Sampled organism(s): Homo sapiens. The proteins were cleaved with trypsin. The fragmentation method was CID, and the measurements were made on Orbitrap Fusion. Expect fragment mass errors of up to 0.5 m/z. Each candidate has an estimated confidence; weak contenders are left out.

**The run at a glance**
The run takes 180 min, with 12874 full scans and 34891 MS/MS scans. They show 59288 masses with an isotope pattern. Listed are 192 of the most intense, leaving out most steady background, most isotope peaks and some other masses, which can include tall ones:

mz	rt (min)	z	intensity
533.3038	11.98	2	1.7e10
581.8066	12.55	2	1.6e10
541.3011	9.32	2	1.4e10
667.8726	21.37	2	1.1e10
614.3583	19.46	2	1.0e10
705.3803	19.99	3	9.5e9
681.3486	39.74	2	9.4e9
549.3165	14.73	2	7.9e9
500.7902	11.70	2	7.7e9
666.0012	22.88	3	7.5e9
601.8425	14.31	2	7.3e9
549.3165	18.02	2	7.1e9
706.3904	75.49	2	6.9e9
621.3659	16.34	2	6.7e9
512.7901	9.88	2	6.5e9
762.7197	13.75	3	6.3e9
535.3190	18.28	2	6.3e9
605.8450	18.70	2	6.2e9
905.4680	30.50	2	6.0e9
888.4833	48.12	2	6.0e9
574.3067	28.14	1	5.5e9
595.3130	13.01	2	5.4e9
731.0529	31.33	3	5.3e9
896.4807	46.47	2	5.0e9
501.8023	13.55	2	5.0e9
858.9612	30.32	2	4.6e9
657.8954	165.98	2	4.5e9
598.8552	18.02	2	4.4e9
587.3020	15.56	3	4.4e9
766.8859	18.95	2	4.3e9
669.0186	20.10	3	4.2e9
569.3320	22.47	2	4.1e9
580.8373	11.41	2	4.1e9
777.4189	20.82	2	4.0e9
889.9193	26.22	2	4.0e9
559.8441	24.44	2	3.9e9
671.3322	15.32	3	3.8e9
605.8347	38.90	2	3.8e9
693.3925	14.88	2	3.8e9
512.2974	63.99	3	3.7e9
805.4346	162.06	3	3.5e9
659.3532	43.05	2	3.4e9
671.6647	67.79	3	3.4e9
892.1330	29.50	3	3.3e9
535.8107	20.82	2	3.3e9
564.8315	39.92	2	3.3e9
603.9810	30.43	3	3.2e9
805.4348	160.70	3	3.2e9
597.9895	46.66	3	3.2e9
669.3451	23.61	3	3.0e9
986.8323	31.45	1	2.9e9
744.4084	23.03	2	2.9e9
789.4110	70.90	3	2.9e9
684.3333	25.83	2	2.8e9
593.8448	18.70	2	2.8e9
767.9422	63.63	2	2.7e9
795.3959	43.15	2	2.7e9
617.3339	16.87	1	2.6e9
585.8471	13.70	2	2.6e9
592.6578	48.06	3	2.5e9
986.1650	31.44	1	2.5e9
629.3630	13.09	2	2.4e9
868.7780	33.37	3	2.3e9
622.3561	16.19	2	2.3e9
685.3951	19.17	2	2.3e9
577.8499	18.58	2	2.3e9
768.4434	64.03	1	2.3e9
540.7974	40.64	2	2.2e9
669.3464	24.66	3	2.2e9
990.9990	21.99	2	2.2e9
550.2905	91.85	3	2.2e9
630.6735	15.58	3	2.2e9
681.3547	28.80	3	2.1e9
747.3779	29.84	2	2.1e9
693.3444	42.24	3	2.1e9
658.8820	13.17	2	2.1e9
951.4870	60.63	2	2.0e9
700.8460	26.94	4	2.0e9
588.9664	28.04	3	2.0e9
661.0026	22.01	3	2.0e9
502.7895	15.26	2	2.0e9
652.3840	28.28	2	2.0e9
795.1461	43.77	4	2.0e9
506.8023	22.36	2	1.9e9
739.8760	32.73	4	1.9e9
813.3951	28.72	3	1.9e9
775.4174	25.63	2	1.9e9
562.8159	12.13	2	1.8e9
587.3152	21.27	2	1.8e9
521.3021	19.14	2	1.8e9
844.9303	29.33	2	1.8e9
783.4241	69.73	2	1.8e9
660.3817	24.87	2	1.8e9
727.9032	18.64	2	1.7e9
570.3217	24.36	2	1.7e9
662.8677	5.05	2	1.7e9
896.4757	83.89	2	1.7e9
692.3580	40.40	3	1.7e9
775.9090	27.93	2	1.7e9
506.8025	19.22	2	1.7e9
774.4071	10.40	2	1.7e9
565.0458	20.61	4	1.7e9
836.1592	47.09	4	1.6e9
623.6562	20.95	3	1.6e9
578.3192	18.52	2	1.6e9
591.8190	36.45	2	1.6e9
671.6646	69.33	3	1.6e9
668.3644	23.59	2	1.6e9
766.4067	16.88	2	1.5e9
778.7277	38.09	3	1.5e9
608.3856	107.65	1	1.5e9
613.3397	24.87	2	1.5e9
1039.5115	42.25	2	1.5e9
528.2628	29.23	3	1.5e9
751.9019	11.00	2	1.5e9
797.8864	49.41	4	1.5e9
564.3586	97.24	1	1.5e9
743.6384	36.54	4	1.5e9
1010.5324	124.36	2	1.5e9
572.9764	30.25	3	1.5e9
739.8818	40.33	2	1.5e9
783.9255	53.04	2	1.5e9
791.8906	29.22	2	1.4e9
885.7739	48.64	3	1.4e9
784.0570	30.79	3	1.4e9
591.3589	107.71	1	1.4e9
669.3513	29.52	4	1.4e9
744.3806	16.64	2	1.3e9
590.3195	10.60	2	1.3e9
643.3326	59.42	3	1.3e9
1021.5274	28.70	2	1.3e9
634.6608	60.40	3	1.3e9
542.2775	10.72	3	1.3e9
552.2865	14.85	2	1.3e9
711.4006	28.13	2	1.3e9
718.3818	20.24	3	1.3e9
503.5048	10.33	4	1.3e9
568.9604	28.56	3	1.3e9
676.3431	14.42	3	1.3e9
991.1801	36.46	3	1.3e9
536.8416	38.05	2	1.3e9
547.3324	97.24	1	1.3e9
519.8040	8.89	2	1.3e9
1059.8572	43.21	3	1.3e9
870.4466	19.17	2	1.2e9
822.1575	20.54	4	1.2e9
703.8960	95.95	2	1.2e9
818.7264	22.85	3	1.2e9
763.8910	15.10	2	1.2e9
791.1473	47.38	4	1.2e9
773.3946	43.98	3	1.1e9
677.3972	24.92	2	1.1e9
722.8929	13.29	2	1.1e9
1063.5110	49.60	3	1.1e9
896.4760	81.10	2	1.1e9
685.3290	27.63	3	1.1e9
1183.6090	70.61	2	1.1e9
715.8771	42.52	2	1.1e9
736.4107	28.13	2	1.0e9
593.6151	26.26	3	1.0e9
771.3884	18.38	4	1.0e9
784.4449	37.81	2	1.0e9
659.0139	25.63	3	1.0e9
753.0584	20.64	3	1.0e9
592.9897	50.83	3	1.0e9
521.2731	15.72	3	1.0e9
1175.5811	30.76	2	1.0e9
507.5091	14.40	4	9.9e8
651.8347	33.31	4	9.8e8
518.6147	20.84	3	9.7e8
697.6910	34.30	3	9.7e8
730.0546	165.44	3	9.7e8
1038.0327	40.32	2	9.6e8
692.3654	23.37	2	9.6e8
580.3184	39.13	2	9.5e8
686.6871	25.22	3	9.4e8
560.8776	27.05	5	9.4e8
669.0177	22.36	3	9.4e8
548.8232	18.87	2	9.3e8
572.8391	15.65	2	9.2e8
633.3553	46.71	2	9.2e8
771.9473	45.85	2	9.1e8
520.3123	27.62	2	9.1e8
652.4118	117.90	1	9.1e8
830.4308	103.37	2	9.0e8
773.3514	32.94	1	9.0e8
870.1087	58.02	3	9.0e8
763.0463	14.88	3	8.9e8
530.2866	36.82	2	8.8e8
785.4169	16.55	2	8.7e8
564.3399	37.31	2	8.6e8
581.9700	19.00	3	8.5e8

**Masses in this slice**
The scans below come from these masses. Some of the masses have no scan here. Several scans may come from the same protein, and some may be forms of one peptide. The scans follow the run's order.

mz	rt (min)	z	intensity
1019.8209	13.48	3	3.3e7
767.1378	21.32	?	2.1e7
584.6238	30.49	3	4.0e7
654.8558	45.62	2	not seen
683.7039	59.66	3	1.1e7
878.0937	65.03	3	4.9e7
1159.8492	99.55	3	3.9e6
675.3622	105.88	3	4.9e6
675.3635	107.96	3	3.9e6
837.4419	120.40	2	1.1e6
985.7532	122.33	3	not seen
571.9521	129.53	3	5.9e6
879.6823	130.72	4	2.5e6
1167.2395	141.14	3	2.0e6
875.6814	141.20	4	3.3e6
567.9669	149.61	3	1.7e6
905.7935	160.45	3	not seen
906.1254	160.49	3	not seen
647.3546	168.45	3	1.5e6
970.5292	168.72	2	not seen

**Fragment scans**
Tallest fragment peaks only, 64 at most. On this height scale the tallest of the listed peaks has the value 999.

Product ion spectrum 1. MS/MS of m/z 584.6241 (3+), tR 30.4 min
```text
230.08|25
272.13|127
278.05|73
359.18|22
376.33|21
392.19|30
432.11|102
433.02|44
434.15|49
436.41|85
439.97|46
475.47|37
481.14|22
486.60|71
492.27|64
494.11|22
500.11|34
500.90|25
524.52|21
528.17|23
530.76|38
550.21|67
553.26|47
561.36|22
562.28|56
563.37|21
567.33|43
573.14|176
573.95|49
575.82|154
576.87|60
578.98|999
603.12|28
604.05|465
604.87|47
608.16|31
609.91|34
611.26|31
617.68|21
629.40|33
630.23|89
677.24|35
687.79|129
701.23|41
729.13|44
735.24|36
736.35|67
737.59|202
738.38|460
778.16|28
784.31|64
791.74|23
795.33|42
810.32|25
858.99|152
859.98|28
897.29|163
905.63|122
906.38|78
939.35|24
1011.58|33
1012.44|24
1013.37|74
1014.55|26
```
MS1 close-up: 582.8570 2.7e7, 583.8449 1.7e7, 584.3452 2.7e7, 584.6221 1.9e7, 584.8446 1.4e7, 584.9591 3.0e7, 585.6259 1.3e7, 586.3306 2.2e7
Likeliest peptide: YNTDC[+57.0215]VQGLTHSK[+229.1629], near certain
Source protein: Sodium/potassium-transporting ATPase subunit alpha-3 (ATP1A3, P13637)
Labelled peaks:
b2	278.05
y1	376.33
b7-H2O++	432.11
y6++	436.41
b4	494.11
precursor-H2O+++	578.98
y9++	630.23
y10++	687.79
y11++	737.59

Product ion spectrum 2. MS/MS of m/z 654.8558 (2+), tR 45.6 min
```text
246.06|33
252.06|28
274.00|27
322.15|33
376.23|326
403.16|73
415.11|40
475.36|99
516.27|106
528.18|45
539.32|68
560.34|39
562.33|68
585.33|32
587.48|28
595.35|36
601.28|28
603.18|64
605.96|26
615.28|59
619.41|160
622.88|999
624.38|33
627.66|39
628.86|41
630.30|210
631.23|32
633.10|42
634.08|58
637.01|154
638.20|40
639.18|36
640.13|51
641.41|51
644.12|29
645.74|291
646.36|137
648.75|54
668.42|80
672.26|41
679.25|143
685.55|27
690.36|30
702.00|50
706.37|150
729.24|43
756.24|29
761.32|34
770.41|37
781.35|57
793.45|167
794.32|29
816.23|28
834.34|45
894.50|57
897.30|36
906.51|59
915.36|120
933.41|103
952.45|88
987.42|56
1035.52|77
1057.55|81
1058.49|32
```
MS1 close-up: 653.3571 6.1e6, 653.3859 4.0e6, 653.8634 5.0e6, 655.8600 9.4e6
Likeliest peptide: C[+57.0215]IELSSGSVK[+229.1629], near certain
Source protein: Sodium/potassium-transporting ATPase subunit alpha-3 (ATP1A3, P13637)
Labelled peaks:
a2	246.06
b2	274.00
y1	376.23
b3	403.16
y2	475.36
b4	516.27
y3	562.33
b5-H2O	585.33
b5	603.18
y4	619.41
precursor-H2O++	645.74
b6-H2O	672.26
b6	690.36
y5	706.37
b7-H2O	729.24
y6	793.45
y6 isotope	794.32
b8-H2O	816.23
b8	834.34
y7	906.51
b9-H2O	915.36
b9	933.41
y8	1035.52

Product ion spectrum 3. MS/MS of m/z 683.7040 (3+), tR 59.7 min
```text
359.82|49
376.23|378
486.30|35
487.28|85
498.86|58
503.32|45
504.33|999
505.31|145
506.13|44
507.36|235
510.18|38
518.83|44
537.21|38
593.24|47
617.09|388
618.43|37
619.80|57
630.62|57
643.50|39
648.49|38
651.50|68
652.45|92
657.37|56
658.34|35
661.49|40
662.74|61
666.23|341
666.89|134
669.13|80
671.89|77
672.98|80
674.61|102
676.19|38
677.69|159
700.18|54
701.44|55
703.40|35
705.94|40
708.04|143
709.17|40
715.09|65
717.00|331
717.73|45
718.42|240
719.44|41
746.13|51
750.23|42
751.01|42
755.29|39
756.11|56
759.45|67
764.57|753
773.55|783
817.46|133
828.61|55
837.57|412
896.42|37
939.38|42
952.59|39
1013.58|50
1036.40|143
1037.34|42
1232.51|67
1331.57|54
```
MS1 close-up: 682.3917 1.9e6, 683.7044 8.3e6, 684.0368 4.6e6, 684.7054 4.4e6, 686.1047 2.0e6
Likeliest peptide: STHYQQYQPVVTLQK[+229.1629], near certain
Source protein: Cell migration-inducing and hyaluronan-binding protein (CEMIP, Q8WUJ3)
Labelled peaks:
y4++	359.82
y1	376.23
y2-H2O	486.30
y2-NH3	487.28
y2	504.33
y2 isotope	505.31
y7++	507.36
b8++	518.83
b10++ or b5	617.09
b11++	666.23
precursor-H2O+++	677.69
b12-H2O++ or y10-H2O++	708.04
y10++ or b12++	717.00
y4	718.42
y4 isotope	719.44
b13-H2O++	764.57
b13++	773.55
y5	817.46
b14++	837.57
y7	1013.58
b8	1036.40
b8 isotope	1037.34
b10	1232.51
b11	1331.57

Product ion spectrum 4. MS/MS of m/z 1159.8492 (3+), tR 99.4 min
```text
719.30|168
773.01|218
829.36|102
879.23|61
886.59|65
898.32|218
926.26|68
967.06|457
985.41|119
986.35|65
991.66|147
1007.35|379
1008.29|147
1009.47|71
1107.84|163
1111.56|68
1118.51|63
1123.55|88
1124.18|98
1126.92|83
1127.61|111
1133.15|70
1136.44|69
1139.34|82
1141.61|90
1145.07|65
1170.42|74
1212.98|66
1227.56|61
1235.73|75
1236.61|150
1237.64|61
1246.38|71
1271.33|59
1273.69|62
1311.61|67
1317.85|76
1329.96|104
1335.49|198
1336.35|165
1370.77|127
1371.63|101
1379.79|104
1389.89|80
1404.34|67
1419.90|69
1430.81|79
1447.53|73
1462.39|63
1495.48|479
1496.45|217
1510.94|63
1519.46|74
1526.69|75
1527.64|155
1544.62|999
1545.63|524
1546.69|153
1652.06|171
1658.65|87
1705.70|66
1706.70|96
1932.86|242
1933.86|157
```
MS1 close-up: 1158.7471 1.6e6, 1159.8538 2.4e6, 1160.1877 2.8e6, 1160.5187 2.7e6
Likeliest peptide: [+229.1629]-GTSEDC[+57.0215]QPC[+57.0215]AC[+57.0215]PLNIPSNNFSPTC[+57.0215]HLDR picked at isotope +1, very likely
Source protein: Laminin subunit alpha-2 (LAMA2, P24043)
Labelled peaks:
b5	719.30
y13++	773.01
y14++	829.36
b6	879.23
y15++	886.59
y7	898.32
b15++	967.06
y8	985.41
y8 isotope	986.35
y17++	991.66
b7	1007.35
b7 isotope	1008.29
y21++	1235.73
b10	1335.49
b10 isotope	1336.35
y23-H2O++	1370.77
y23++	1379.79
y12	1447.53
b11	1495.48
b11 isotope	1496.45
y13-H2O	1526.69
y13-NH3	1527.64
y13	1544.62
y13 isotope	1545.63
b27++	1652.06
b13	1705.70
b15	1932.86
b15 isotope	1933.86

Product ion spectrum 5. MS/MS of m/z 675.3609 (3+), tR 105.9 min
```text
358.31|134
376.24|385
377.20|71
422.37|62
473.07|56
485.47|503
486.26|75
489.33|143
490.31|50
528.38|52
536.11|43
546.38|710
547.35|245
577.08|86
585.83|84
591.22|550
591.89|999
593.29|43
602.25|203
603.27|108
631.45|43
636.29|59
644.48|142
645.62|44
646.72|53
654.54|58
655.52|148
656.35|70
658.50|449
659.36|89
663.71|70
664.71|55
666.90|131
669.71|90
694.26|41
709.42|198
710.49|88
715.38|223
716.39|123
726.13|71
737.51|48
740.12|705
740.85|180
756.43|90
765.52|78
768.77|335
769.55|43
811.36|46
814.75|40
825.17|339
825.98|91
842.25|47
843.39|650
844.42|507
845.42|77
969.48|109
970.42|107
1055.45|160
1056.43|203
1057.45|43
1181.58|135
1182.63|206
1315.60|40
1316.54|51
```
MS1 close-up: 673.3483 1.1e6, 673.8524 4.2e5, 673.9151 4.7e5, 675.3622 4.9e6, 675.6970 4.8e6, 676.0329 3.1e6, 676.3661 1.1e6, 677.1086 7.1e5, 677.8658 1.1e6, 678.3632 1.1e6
Likeliest peptide: [+229.1629]-ADEGIQPDPYYGLK[+229.1629], near certain
Source protein: Cell migration-inducing and hyaluronan-binding protein (CEMIP, Q8WUJ3)
Labelled peaks:
y1-H2O or b5++	358.31
y1	376.24
y1 isotope	377.20
y6++	485.47
y2	489.33
y2 isotope	490.31
y3	546.38
y3 isotope	547.35
b9++	577.08
y8++	591.22
b4	602.25
y9++	655.52
b10++	658.50
precursor-H2O+++	669.71
y4	709.42
y4 isotope	710.49
b5	715.38
b5 isotope	716.39
b11++	740.12
y11++	740.85
b12++	768.77
b13++	825.17
b6	843.39
y6	969.48
b8	1055.45
y8	1181.58
b10	1315.60

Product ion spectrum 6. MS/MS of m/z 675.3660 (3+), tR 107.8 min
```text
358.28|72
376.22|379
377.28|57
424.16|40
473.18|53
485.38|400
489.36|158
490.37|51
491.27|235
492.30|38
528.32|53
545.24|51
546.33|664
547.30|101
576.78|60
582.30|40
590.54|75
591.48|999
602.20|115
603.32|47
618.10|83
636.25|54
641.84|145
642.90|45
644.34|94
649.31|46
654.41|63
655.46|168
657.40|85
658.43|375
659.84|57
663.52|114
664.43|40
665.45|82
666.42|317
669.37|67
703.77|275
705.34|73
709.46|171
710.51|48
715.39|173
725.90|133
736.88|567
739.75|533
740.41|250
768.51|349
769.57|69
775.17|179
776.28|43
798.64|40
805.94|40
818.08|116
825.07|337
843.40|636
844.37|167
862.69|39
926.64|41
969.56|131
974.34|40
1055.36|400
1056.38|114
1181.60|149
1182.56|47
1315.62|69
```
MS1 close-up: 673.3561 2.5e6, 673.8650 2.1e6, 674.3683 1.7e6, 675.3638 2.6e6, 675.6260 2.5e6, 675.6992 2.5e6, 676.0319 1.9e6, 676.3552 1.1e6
Same precursor as scan 5, but 2 min later. Shared peaks include that scan's y3, y4, y6, y6++, y8, y8++, y9++ and y11++.
Likeliest peptide: [+229.1629]-ADEGIQPDPYYGLK[+229.1629], near certain
Source protein: Cell migration-inducing and hyaluronan-binding protein (CEMIP, Q8WUJ3)
Labelled peaks:
y1	376.22
y1 isotope	377.28
y6++	485.38
y2	489.36
y2 isotope	490.37
b3	545.24
y3	546.33
y3 isotope	547.30
b9++	576.78
y8-H2O++	582.30
y8++	591.48
b4	602.20
b4 isotope	603.32
b10-H2O++	649.31
y9++	655.46
b10++	658.43
precursor-H2O+++	669.37
y4	709.46
y4 isotope	710.51
b5	715.39
b11++	739.75
y11++	740.41
b12++	768.51
b13++	825.07
b6	843.40
b6 isotope	844.37
y13++	862.69
y6	969.56
b8	1055.36
b8 isotope	1056.38
y8	1181.60
y8 isotope	1182.56
b10	1315.62

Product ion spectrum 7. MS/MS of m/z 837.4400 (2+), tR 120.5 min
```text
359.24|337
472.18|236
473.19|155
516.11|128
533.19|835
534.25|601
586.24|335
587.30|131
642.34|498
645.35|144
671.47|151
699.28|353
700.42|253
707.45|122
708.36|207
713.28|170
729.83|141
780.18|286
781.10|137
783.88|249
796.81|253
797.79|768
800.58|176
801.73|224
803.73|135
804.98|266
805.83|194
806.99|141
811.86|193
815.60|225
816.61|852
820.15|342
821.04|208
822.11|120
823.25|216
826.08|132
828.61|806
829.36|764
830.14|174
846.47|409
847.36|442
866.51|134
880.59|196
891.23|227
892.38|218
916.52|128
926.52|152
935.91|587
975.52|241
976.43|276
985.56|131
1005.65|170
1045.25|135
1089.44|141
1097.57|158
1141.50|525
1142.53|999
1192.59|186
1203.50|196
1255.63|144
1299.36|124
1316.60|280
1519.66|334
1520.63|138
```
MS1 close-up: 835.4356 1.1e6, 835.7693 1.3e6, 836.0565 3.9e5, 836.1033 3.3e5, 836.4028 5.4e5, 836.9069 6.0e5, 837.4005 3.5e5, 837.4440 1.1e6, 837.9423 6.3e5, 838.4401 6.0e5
Likeliest peptide: [+229.1629]-ELNIEPTDLMNR, near certain
Source protein: cGMP-specific 3',5'-cyclic phosphodiesterase (PDE5A, O76074)
Labelled peaks:
b1	359.24
b2	472.18
y4	533.19
b3	586.24
b3 isotope	587.30
a4	671.47
b4	699.28
a5	800.58
precursor-H2O++	828.61
y7	846.47
y8	975.52
b8	1141.50

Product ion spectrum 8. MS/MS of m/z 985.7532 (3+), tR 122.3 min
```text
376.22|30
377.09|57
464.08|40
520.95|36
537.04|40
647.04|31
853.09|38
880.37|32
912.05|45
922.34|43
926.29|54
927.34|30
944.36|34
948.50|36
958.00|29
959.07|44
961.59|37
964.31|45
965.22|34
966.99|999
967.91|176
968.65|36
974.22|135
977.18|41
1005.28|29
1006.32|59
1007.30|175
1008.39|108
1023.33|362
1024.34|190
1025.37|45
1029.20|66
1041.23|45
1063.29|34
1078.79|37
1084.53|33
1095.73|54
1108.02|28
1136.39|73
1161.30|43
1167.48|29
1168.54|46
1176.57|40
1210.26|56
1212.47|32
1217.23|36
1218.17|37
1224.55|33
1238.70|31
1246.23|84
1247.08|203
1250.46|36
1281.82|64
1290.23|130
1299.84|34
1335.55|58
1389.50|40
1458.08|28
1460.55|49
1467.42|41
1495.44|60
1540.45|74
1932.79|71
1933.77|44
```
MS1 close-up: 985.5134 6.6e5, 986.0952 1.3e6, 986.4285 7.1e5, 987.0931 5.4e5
Likeliest peptide: [+229.1629]-GTSEDC[+57.0215]QPC[+57.0215]AC[+57.0215]PLNIPSNNFSPTC[+57.0215], very likely
Source protein: Laminin subunit alpha-2 (LAMA2, P24043)
Labelled peaks:
y3	377.09
y4	464.08
y8	926.29
y8 isotope	927.34
b15-H2O++	958.00
b15++	966.99
y9-H2O	1005.28
b7	1007.30
b7 isotope	1008.39
y9	1023.33
y9 isotope	1024.34
y10	1136.39
b20++	1246.23
y11	1250.46
b21++	1290.23
b10	1335.55
y13	1460.55
b11	1495.44
b15	1932.79
b15 isotope	1933.77

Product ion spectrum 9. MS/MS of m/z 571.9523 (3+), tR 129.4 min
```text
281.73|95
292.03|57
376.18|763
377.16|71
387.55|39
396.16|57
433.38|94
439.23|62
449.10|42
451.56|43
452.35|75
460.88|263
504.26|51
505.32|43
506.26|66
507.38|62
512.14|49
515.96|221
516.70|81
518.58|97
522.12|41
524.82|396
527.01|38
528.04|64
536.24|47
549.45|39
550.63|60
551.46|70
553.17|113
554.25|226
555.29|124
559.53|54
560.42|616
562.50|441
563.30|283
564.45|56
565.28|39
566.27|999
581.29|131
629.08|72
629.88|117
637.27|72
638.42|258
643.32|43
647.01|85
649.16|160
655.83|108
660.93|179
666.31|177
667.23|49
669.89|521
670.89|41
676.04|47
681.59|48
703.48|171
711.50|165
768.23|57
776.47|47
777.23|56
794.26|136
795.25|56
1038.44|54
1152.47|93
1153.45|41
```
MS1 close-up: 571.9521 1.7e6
Likeliest peptide: SGFFNLQEDNWK[+229.1629], near certain
Source protein: Laminin subunit alpha-2 (LAMA2, P24043)
Labelled peaks:
y2++	281.73
b3	292.03
y1	376.18
y1 isotope	377.16
y4++	396.16
b4	439.23
y5++	460.88
y6++	524.82
b5-NH3	536.24
b5	553.17
y2	562.50
precursor-H2O+++	566.27
y7++	581.29
y8++	638.42
b11-H2O++	660.93
b6	666.31
b6 isotope	667.23
b11++	669.89
b7	794.26
b7 isotope	795.25
b9	1038.44
b10	1152.47
b10 isotope	1153.45

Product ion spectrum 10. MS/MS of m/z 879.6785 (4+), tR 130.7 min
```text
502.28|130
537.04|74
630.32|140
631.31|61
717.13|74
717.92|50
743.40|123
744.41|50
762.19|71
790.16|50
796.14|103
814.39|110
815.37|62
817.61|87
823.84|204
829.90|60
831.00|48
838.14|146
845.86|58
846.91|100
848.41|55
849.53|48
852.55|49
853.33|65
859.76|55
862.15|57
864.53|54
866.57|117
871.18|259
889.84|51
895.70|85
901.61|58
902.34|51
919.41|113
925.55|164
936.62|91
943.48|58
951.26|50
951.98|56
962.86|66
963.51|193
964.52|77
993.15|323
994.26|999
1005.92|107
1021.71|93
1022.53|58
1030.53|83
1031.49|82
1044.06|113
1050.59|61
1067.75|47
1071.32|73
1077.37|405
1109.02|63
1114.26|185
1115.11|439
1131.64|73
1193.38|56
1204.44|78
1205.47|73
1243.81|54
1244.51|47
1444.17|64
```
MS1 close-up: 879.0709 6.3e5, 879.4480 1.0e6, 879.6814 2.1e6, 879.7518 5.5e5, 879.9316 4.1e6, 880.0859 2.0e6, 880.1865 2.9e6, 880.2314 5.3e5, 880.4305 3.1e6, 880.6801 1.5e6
Likeliest peptide: [+229.1629]-AVLASMDNENM[+15.9949]HTPDIGGQGTTSEAIQDVIR, likely; or [+229.1629]-AVLASM[+15.9949]DNENMHTPDIGGQGTTSEAIQDVIR, long shot
Localization is not certain.
Source protein: Isocitrate dehydrogenase [NAD] subunit gamma, mitochondrial (IDH3G, P51553)
Labelled peaks under the best match:
y4	502.28
y5	630.32
y5 isotope	631.31
y6	743.40
y6 isotope	744.41
y7	814.39
y7 isotope	815.37
y8-H2O	925.55
b15++	936.62
y8	943.48
b16++	993.15
b17++	1021.71
y9	1030.53
b19++	1114.26
y10	1131.64

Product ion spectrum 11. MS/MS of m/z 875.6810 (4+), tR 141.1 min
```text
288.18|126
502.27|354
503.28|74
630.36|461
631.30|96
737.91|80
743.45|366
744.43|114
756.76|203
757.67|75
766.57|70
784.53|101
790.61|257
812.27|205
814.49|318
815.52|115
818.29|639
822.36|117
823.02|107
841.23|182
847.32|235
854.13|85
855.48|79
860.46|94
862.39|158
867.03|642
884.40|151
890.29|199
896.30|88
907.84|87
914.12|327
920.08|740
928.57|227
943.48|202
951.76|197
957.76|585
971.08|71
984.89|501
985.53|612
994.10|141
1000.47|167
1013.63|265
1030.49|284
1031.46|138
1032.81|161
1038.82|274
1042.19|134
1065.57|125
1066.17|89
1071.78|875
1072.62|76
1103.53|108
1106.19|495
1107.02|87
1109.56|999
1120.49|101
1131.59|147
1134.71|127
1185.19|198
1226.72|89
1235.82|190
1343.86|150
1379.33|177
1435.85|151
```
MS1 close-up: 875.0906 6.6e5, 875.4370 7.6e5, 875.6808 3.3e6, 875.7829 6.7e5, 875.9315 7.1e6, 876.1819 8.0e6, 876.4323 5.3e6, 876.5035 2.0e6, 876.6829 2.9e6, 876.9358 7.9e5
Likeliest peptide: [+229.1629]-AVLASMDNENMHTPDIGGQGTTSEAIQDVIR, near certain
Source protein: Isocitrate dehydrogenase [NAD] subunit gamma, mitochondrial (IDH3G, P51553)
Labelled peaks:
y2	288.18
y4	502.27
y4 isotope	503.28
y5	630.36
y5 isotope	631.30
y14++	737.91
y6	743.45
y6 isotope	744.43
y15++	766.57
b6-H2O	784.53
y7	814.49
y7 isotope	815.52
b13++	822.36
y16++	823.02
b15++	928.57
y8	943.48
b16++	984.89
b17++	1013.63
y9	1030.49
b18++	1042.19
b19++	1106.19
y10	1131.59
b20++	1134.71
b21++	1185.19
b22-H2O++ or y23-NH3++	1226.72
b22++	1235.82
b24++	1343.86
b25++	1379.33
b26++	1435.85

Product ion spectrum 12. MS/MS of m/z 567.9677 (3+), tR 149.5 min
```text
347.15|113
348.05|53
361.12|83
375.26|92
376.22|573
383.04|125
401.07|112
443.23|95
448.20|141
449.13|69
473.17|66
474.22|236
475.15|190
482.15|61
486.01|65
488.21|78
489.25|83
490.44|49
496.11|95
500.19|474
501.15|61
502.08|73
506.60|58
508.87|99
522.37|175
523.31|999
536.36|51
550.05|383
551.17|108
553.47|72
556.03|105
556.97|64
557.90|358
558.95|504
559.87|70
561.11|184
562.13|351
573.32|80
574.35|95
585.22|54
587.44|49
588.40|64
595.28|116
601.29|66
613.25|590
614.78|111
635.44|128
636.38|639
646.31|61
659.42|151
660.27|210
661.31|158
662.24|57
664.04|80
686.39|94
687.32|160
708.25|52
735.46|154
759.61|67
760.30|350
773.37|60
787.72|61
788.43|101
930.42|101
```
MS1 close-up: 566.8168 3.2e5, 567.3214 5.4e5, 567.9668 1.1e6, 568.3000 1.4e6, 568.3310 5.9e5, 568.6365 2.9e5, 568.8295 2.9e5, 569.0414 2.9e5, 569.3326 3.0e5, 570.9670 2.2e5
Likeliest peptide: [+229.1629]-EDQPWMVIEGIR, very likely
Source protein: Fibronectin type III and SPRY domain-containing protein 1 (FSD1, Q9BTV5)
Labelled peaks:
y4 or b2	474.22
b6++	508.87
precursor-H2O+++	562.13
a3	574.35
b3-NH3	585.22
y5	587.44
y10++ or b8++	614.78
y6	686.39

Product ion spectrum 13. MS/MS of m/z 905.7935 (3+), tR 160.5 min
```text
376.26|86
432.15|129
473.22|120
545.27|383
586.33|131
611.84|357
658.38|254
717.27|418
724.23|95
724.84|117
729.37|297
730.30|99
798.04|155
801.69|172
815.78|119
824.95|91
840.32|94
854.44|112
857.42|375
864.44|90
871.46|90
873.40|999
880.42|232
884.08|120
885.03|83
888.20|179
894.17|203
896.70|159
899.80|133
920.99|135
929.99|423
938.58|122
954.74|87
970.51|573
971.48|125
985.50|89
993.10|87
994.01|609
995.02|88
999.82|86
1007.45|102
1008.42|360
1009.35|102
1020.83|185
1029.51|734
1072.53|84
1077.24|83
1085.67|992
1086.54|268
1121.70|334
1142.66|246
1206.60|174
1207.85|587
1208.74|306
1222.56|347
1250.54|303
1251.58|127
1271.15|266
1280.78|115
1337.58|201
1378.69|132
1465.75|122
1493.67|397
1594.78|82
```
Likeliest peptide: [+229.1629]-NELMYQLEQDHDLQAILQER, near certain
Source protein: ATP-dependent RNA helicase A (DHX9, Q08211)
Labelled peaks:
y3	432.15
b2	473.22
y4	545.27
b3	586.33
y10++	611.84
y5	658.38
b4	717.27
y6	729.37
y6 isotope	730.30
y13++	798.04
b11++	815.78
y14++	854.44
y7	857.42
b12-H2O++	864.44
b12++	873.40
b5	880.42
precursor-H2O+++	899.80
b13-H2O++	920.99
b13++	929.99
y8	970.51
y8 isotope	971.48
b14++	994.01
y16++	999.82
b6	1008.42
b6 isotope	1009.35
b15++	1029.51
y9	1085.67
y9 isotope	1086.54
b7 or y18++	1121.70
b17++	1142.66
b18++	1206.60
y10	1222.56
b8	1250.54
b8 isotope	1251.58
b19++	1271.15
y11	1337.58
b9	1378.69
y12	1465.75
b10	1493.67
y13	1594.78

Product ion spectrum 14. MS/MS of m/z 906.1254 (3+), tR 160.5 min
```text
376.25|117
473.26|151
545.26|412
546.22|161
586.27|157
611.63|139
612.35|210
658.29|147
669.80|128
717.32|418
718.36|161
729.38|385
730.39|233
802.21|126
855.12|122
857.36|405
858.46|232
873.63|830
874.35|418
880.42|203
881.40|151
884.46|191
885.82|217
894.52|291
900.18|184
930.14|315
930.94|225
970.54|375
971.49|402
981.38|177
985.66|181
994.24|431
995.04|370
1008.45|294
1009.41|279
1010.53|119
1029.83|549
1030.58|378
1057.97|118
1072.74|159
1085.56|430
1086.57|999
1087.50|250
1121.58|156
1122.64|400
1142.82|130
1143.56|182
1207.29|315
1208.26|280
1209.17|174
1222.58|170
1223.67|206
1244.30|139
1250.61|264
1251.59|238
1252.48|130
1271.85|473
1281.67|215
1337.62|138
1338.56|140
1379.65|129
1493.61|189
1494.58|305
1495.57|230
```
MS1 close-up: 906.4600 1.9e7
Compared with scan 13, this peptide measures about 1.00 Da heavier. The peaks in common include scan 13's y4, y5, y6, y7, y8, y9, y10 and y11.
Likeliest peptide: [+229.1629]-NELMYQLEQ[+0.9840]DHDLQAILQER, likely; or [+229.1629]-NELMYQLEQDHDLQ[+0.9840]AILQER, long shot; or [+229.1629]-NELMYQ[+0.9840]LEQDHDLQAILQER, long shot
Localization is not certain.
Source protein: ATP-dependent RNA helicase A (DHX9, Q08211)
Labelled peaks under the best match:
b2	473.26
y4	545.26
y4 isotope	546.22
b3	586.27
y5	658.29
y11++	669.80
b4	717.32
b4 isotope	718.36
y6	729.38
y6 isotope	730.39
y14++	855.12
y7	857.36
y7 isotope	858.46
b12++	873.63
b5	880.42
precursor-H2O+++	900.18
y8	970.54
b14-H2O++	985.66
b14++	994.24
b6	1008.45
b15++	1029.83
y9	1085.56
b16++	1086.57
b7	1121.58
y18++	1122.64
b17++	1143.56
b18++	1207.29
y10	1222.58
b8	1250.61
b8 isotope	1251.59
b19++	1271.85
y11	1337.62
y11 isotope	1338.56
b9	1379.65
b10	1494.58
b10 isotope	1495.57

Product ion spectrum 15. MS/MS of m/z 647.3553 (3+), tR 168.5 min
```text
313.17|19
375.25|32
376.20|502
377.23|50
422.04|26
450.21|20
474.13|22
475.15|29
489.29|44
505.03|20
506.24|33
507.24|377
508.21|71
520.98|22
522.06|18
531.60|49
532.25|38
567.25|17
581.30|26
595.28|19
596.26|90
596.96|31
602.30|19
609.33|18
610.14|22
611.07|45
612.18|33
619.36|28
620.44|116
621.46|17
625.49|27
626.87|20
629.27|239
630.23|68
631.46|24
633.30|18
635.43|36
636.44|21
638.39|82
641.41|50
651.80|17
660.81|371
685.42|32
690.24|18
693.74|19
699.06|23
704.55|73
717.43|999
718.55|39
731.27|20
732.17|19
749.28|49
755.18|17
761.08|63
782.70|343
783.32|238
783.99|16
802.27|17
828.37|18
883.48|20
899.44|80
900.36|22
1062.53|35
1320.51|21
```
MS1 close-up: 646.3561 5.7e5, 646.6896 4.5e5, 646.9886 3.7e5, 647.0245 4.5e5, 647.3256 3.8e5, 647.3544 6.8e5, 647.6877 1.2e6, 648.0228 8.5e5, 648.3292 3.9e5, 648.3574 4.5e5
Likeliest peptide: [+229.1629]-LLDADAAYEELMK[+229.1629], near certain
Source protein: Protein piccolo (PCLO, Q9Y6V0)
Labelled peaks:
y4++	375.25
y1	376.20
y1 isotope	377.23
b7++	450.21
y2-H2O	489.29
y2	507.24
y2 isotope	508.21
b9++	596.26
y3	620.44
y3 isotope	621.46
b10++	660.81
y10++	685.42
b11++	717.43
y4-H2O	731.27
y4	749.28
b12++	782.70
b6	828.37
b7	899.44
b7 isotope	900.36
b8	1062.53
b10	1320.51

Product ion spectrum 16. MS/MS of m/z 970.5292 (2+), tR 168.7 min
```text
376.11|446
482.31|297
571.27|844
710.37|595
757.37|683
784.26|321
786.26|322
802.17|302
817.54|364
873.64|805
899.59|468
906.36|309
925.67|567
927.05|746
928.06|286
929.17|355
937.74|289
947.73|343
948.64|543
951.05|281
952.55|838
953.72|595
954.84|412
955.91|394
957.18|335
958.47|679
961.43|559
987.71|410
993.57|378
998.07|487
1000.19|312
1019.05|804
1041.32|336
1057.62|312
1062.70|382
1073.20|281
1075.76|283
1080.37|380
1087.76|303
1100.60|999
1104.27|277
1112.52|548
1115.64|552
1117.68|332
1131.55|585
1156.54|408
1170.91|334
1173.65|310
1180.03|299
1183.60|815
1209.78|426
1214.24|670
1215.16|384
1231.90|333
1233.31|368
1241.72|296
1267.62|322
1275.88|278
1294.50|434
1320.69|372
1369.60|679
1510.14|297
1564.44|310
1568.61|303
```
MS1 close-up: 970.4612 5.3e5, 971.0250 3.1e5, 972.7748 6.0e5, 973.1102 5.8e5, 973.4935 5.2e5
Same neutral mass as scan 15, in a different charge state and at about the same time. Recurring here: scan 15's b7, b10 and y1.
Likeliest peptide: [+229.1629]-LLDADAAYEELMK[+229.1629], near certain
Source protein: Protein piccolo (PCLO, Q9Y6V0)
Labelled peaks:
y1	376.11
b3	571.27
b5	757.37
b7	899.59
precursor-H2O++	961.43
y7	1112.52
y8	1183.60
b10	1320.69
y10	1369.60

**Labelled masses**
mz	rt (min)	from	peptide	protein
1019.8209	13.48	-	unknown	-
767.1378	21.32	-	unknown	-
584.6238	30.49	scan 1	YNTDC[+57.0215]VQGLTHSK[+229.1629]	ATP1A3
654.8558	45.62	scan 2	C[+57.0215]IELSSGSVK[+229.1629]	ATP1A3
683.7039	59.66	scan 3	STHYQQYQPVVTLQK[+229.1629]	CEMIP
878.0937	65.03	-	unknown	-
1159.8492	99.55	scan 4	[+229.1629]-GTSEDC[+57.0215]QPC[+57.0215]AC[+57.0215]PLNIPSNNFSPTC[+57.0215]HLDR picked at isotope +1	LAMA2
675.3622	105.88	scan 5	[+229.1629]-ADEGIQPDPYYGLK[+229.1629]	CEMIP
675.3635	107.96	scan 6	[+229.1629]-ADEGIQPDPYYGLK[+229.1629]	CEMIP
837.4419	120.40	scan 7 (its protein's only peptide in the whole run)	[+229.1629]-ELNIEPTDLMNR	PDE5A (rests on one peptide)
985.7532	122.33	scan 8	[+229.1629]-GTSEDC[+57.0215]QPC[+57.0215]AC[+57.0215]PLNIPSNNFSPTC[+57.0215]	LAMA2
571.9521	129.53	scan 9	SGFFNLQEDNWK[+229.1629]	LAMA2
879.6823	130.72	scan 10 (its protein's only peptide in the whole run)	[+229.1629]-AVLASMDNENM[+15.9949]HTPDIGGQGTTSEAIQDVIR (site uncertain)	IDH3G (rests on one peptide)
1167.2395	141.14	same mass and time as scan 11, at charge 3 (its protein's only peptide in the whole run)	[+229.1629]-AVLASMDNENMHTPDIGGQGTTSEAIQDVIR	IDH3G (rests on one peptide)
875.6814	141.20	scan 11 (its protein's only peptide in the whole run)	[+229.1629]-AVLASMDNENMHTPDIGGQGTTSEAIQDVIR	IDH3G (rests on one peptide)
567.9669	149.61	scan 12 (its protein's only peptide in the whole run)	[+229.1629]-EDQPWMVIEGIR	FSD1 (rests on one peptide)
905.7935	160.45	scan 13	[+229.1629]-NELMYQLEQDHDLQAILQER	DHX9
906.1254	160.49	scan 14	[+229.1629]-NELMYQLEQ[+0.9840]DHDLQAILQER (site uncertain)	DHX9
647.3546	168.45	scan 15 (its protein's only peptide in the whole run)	[+229.1629]-LLDADAAYEELMK[+229.1629]	PCLO (rests on one peptide)
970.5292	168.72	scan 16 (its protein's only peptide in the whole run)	[+229.1629]-LLDADAAYEELMK[+229.1629]	PCLO (rests on one peptide)

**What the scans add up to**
- Scans 1 and 2: 2 peptides of Sodium/potassium-transporting ATPase subunit alpha-3 (ATP1A3, P13637). These scans cover residues 45-57 and 449-458 of its 1013 residues.
- Scans 3, 5 and 6: 2 peptides of Cell migration-inducing and hyaluronan-binding protein (CEMIP, Q8WUJ3). These scans cover residues 128-141 and 1037-1051 of its 1361 residues.
- Scans 4, 8 and 9: 3 peptides of Laminin subunit alpha-2 (LAMA2, P24043). These scans cover residues 502-513 and 799-826 of its 3122 residues.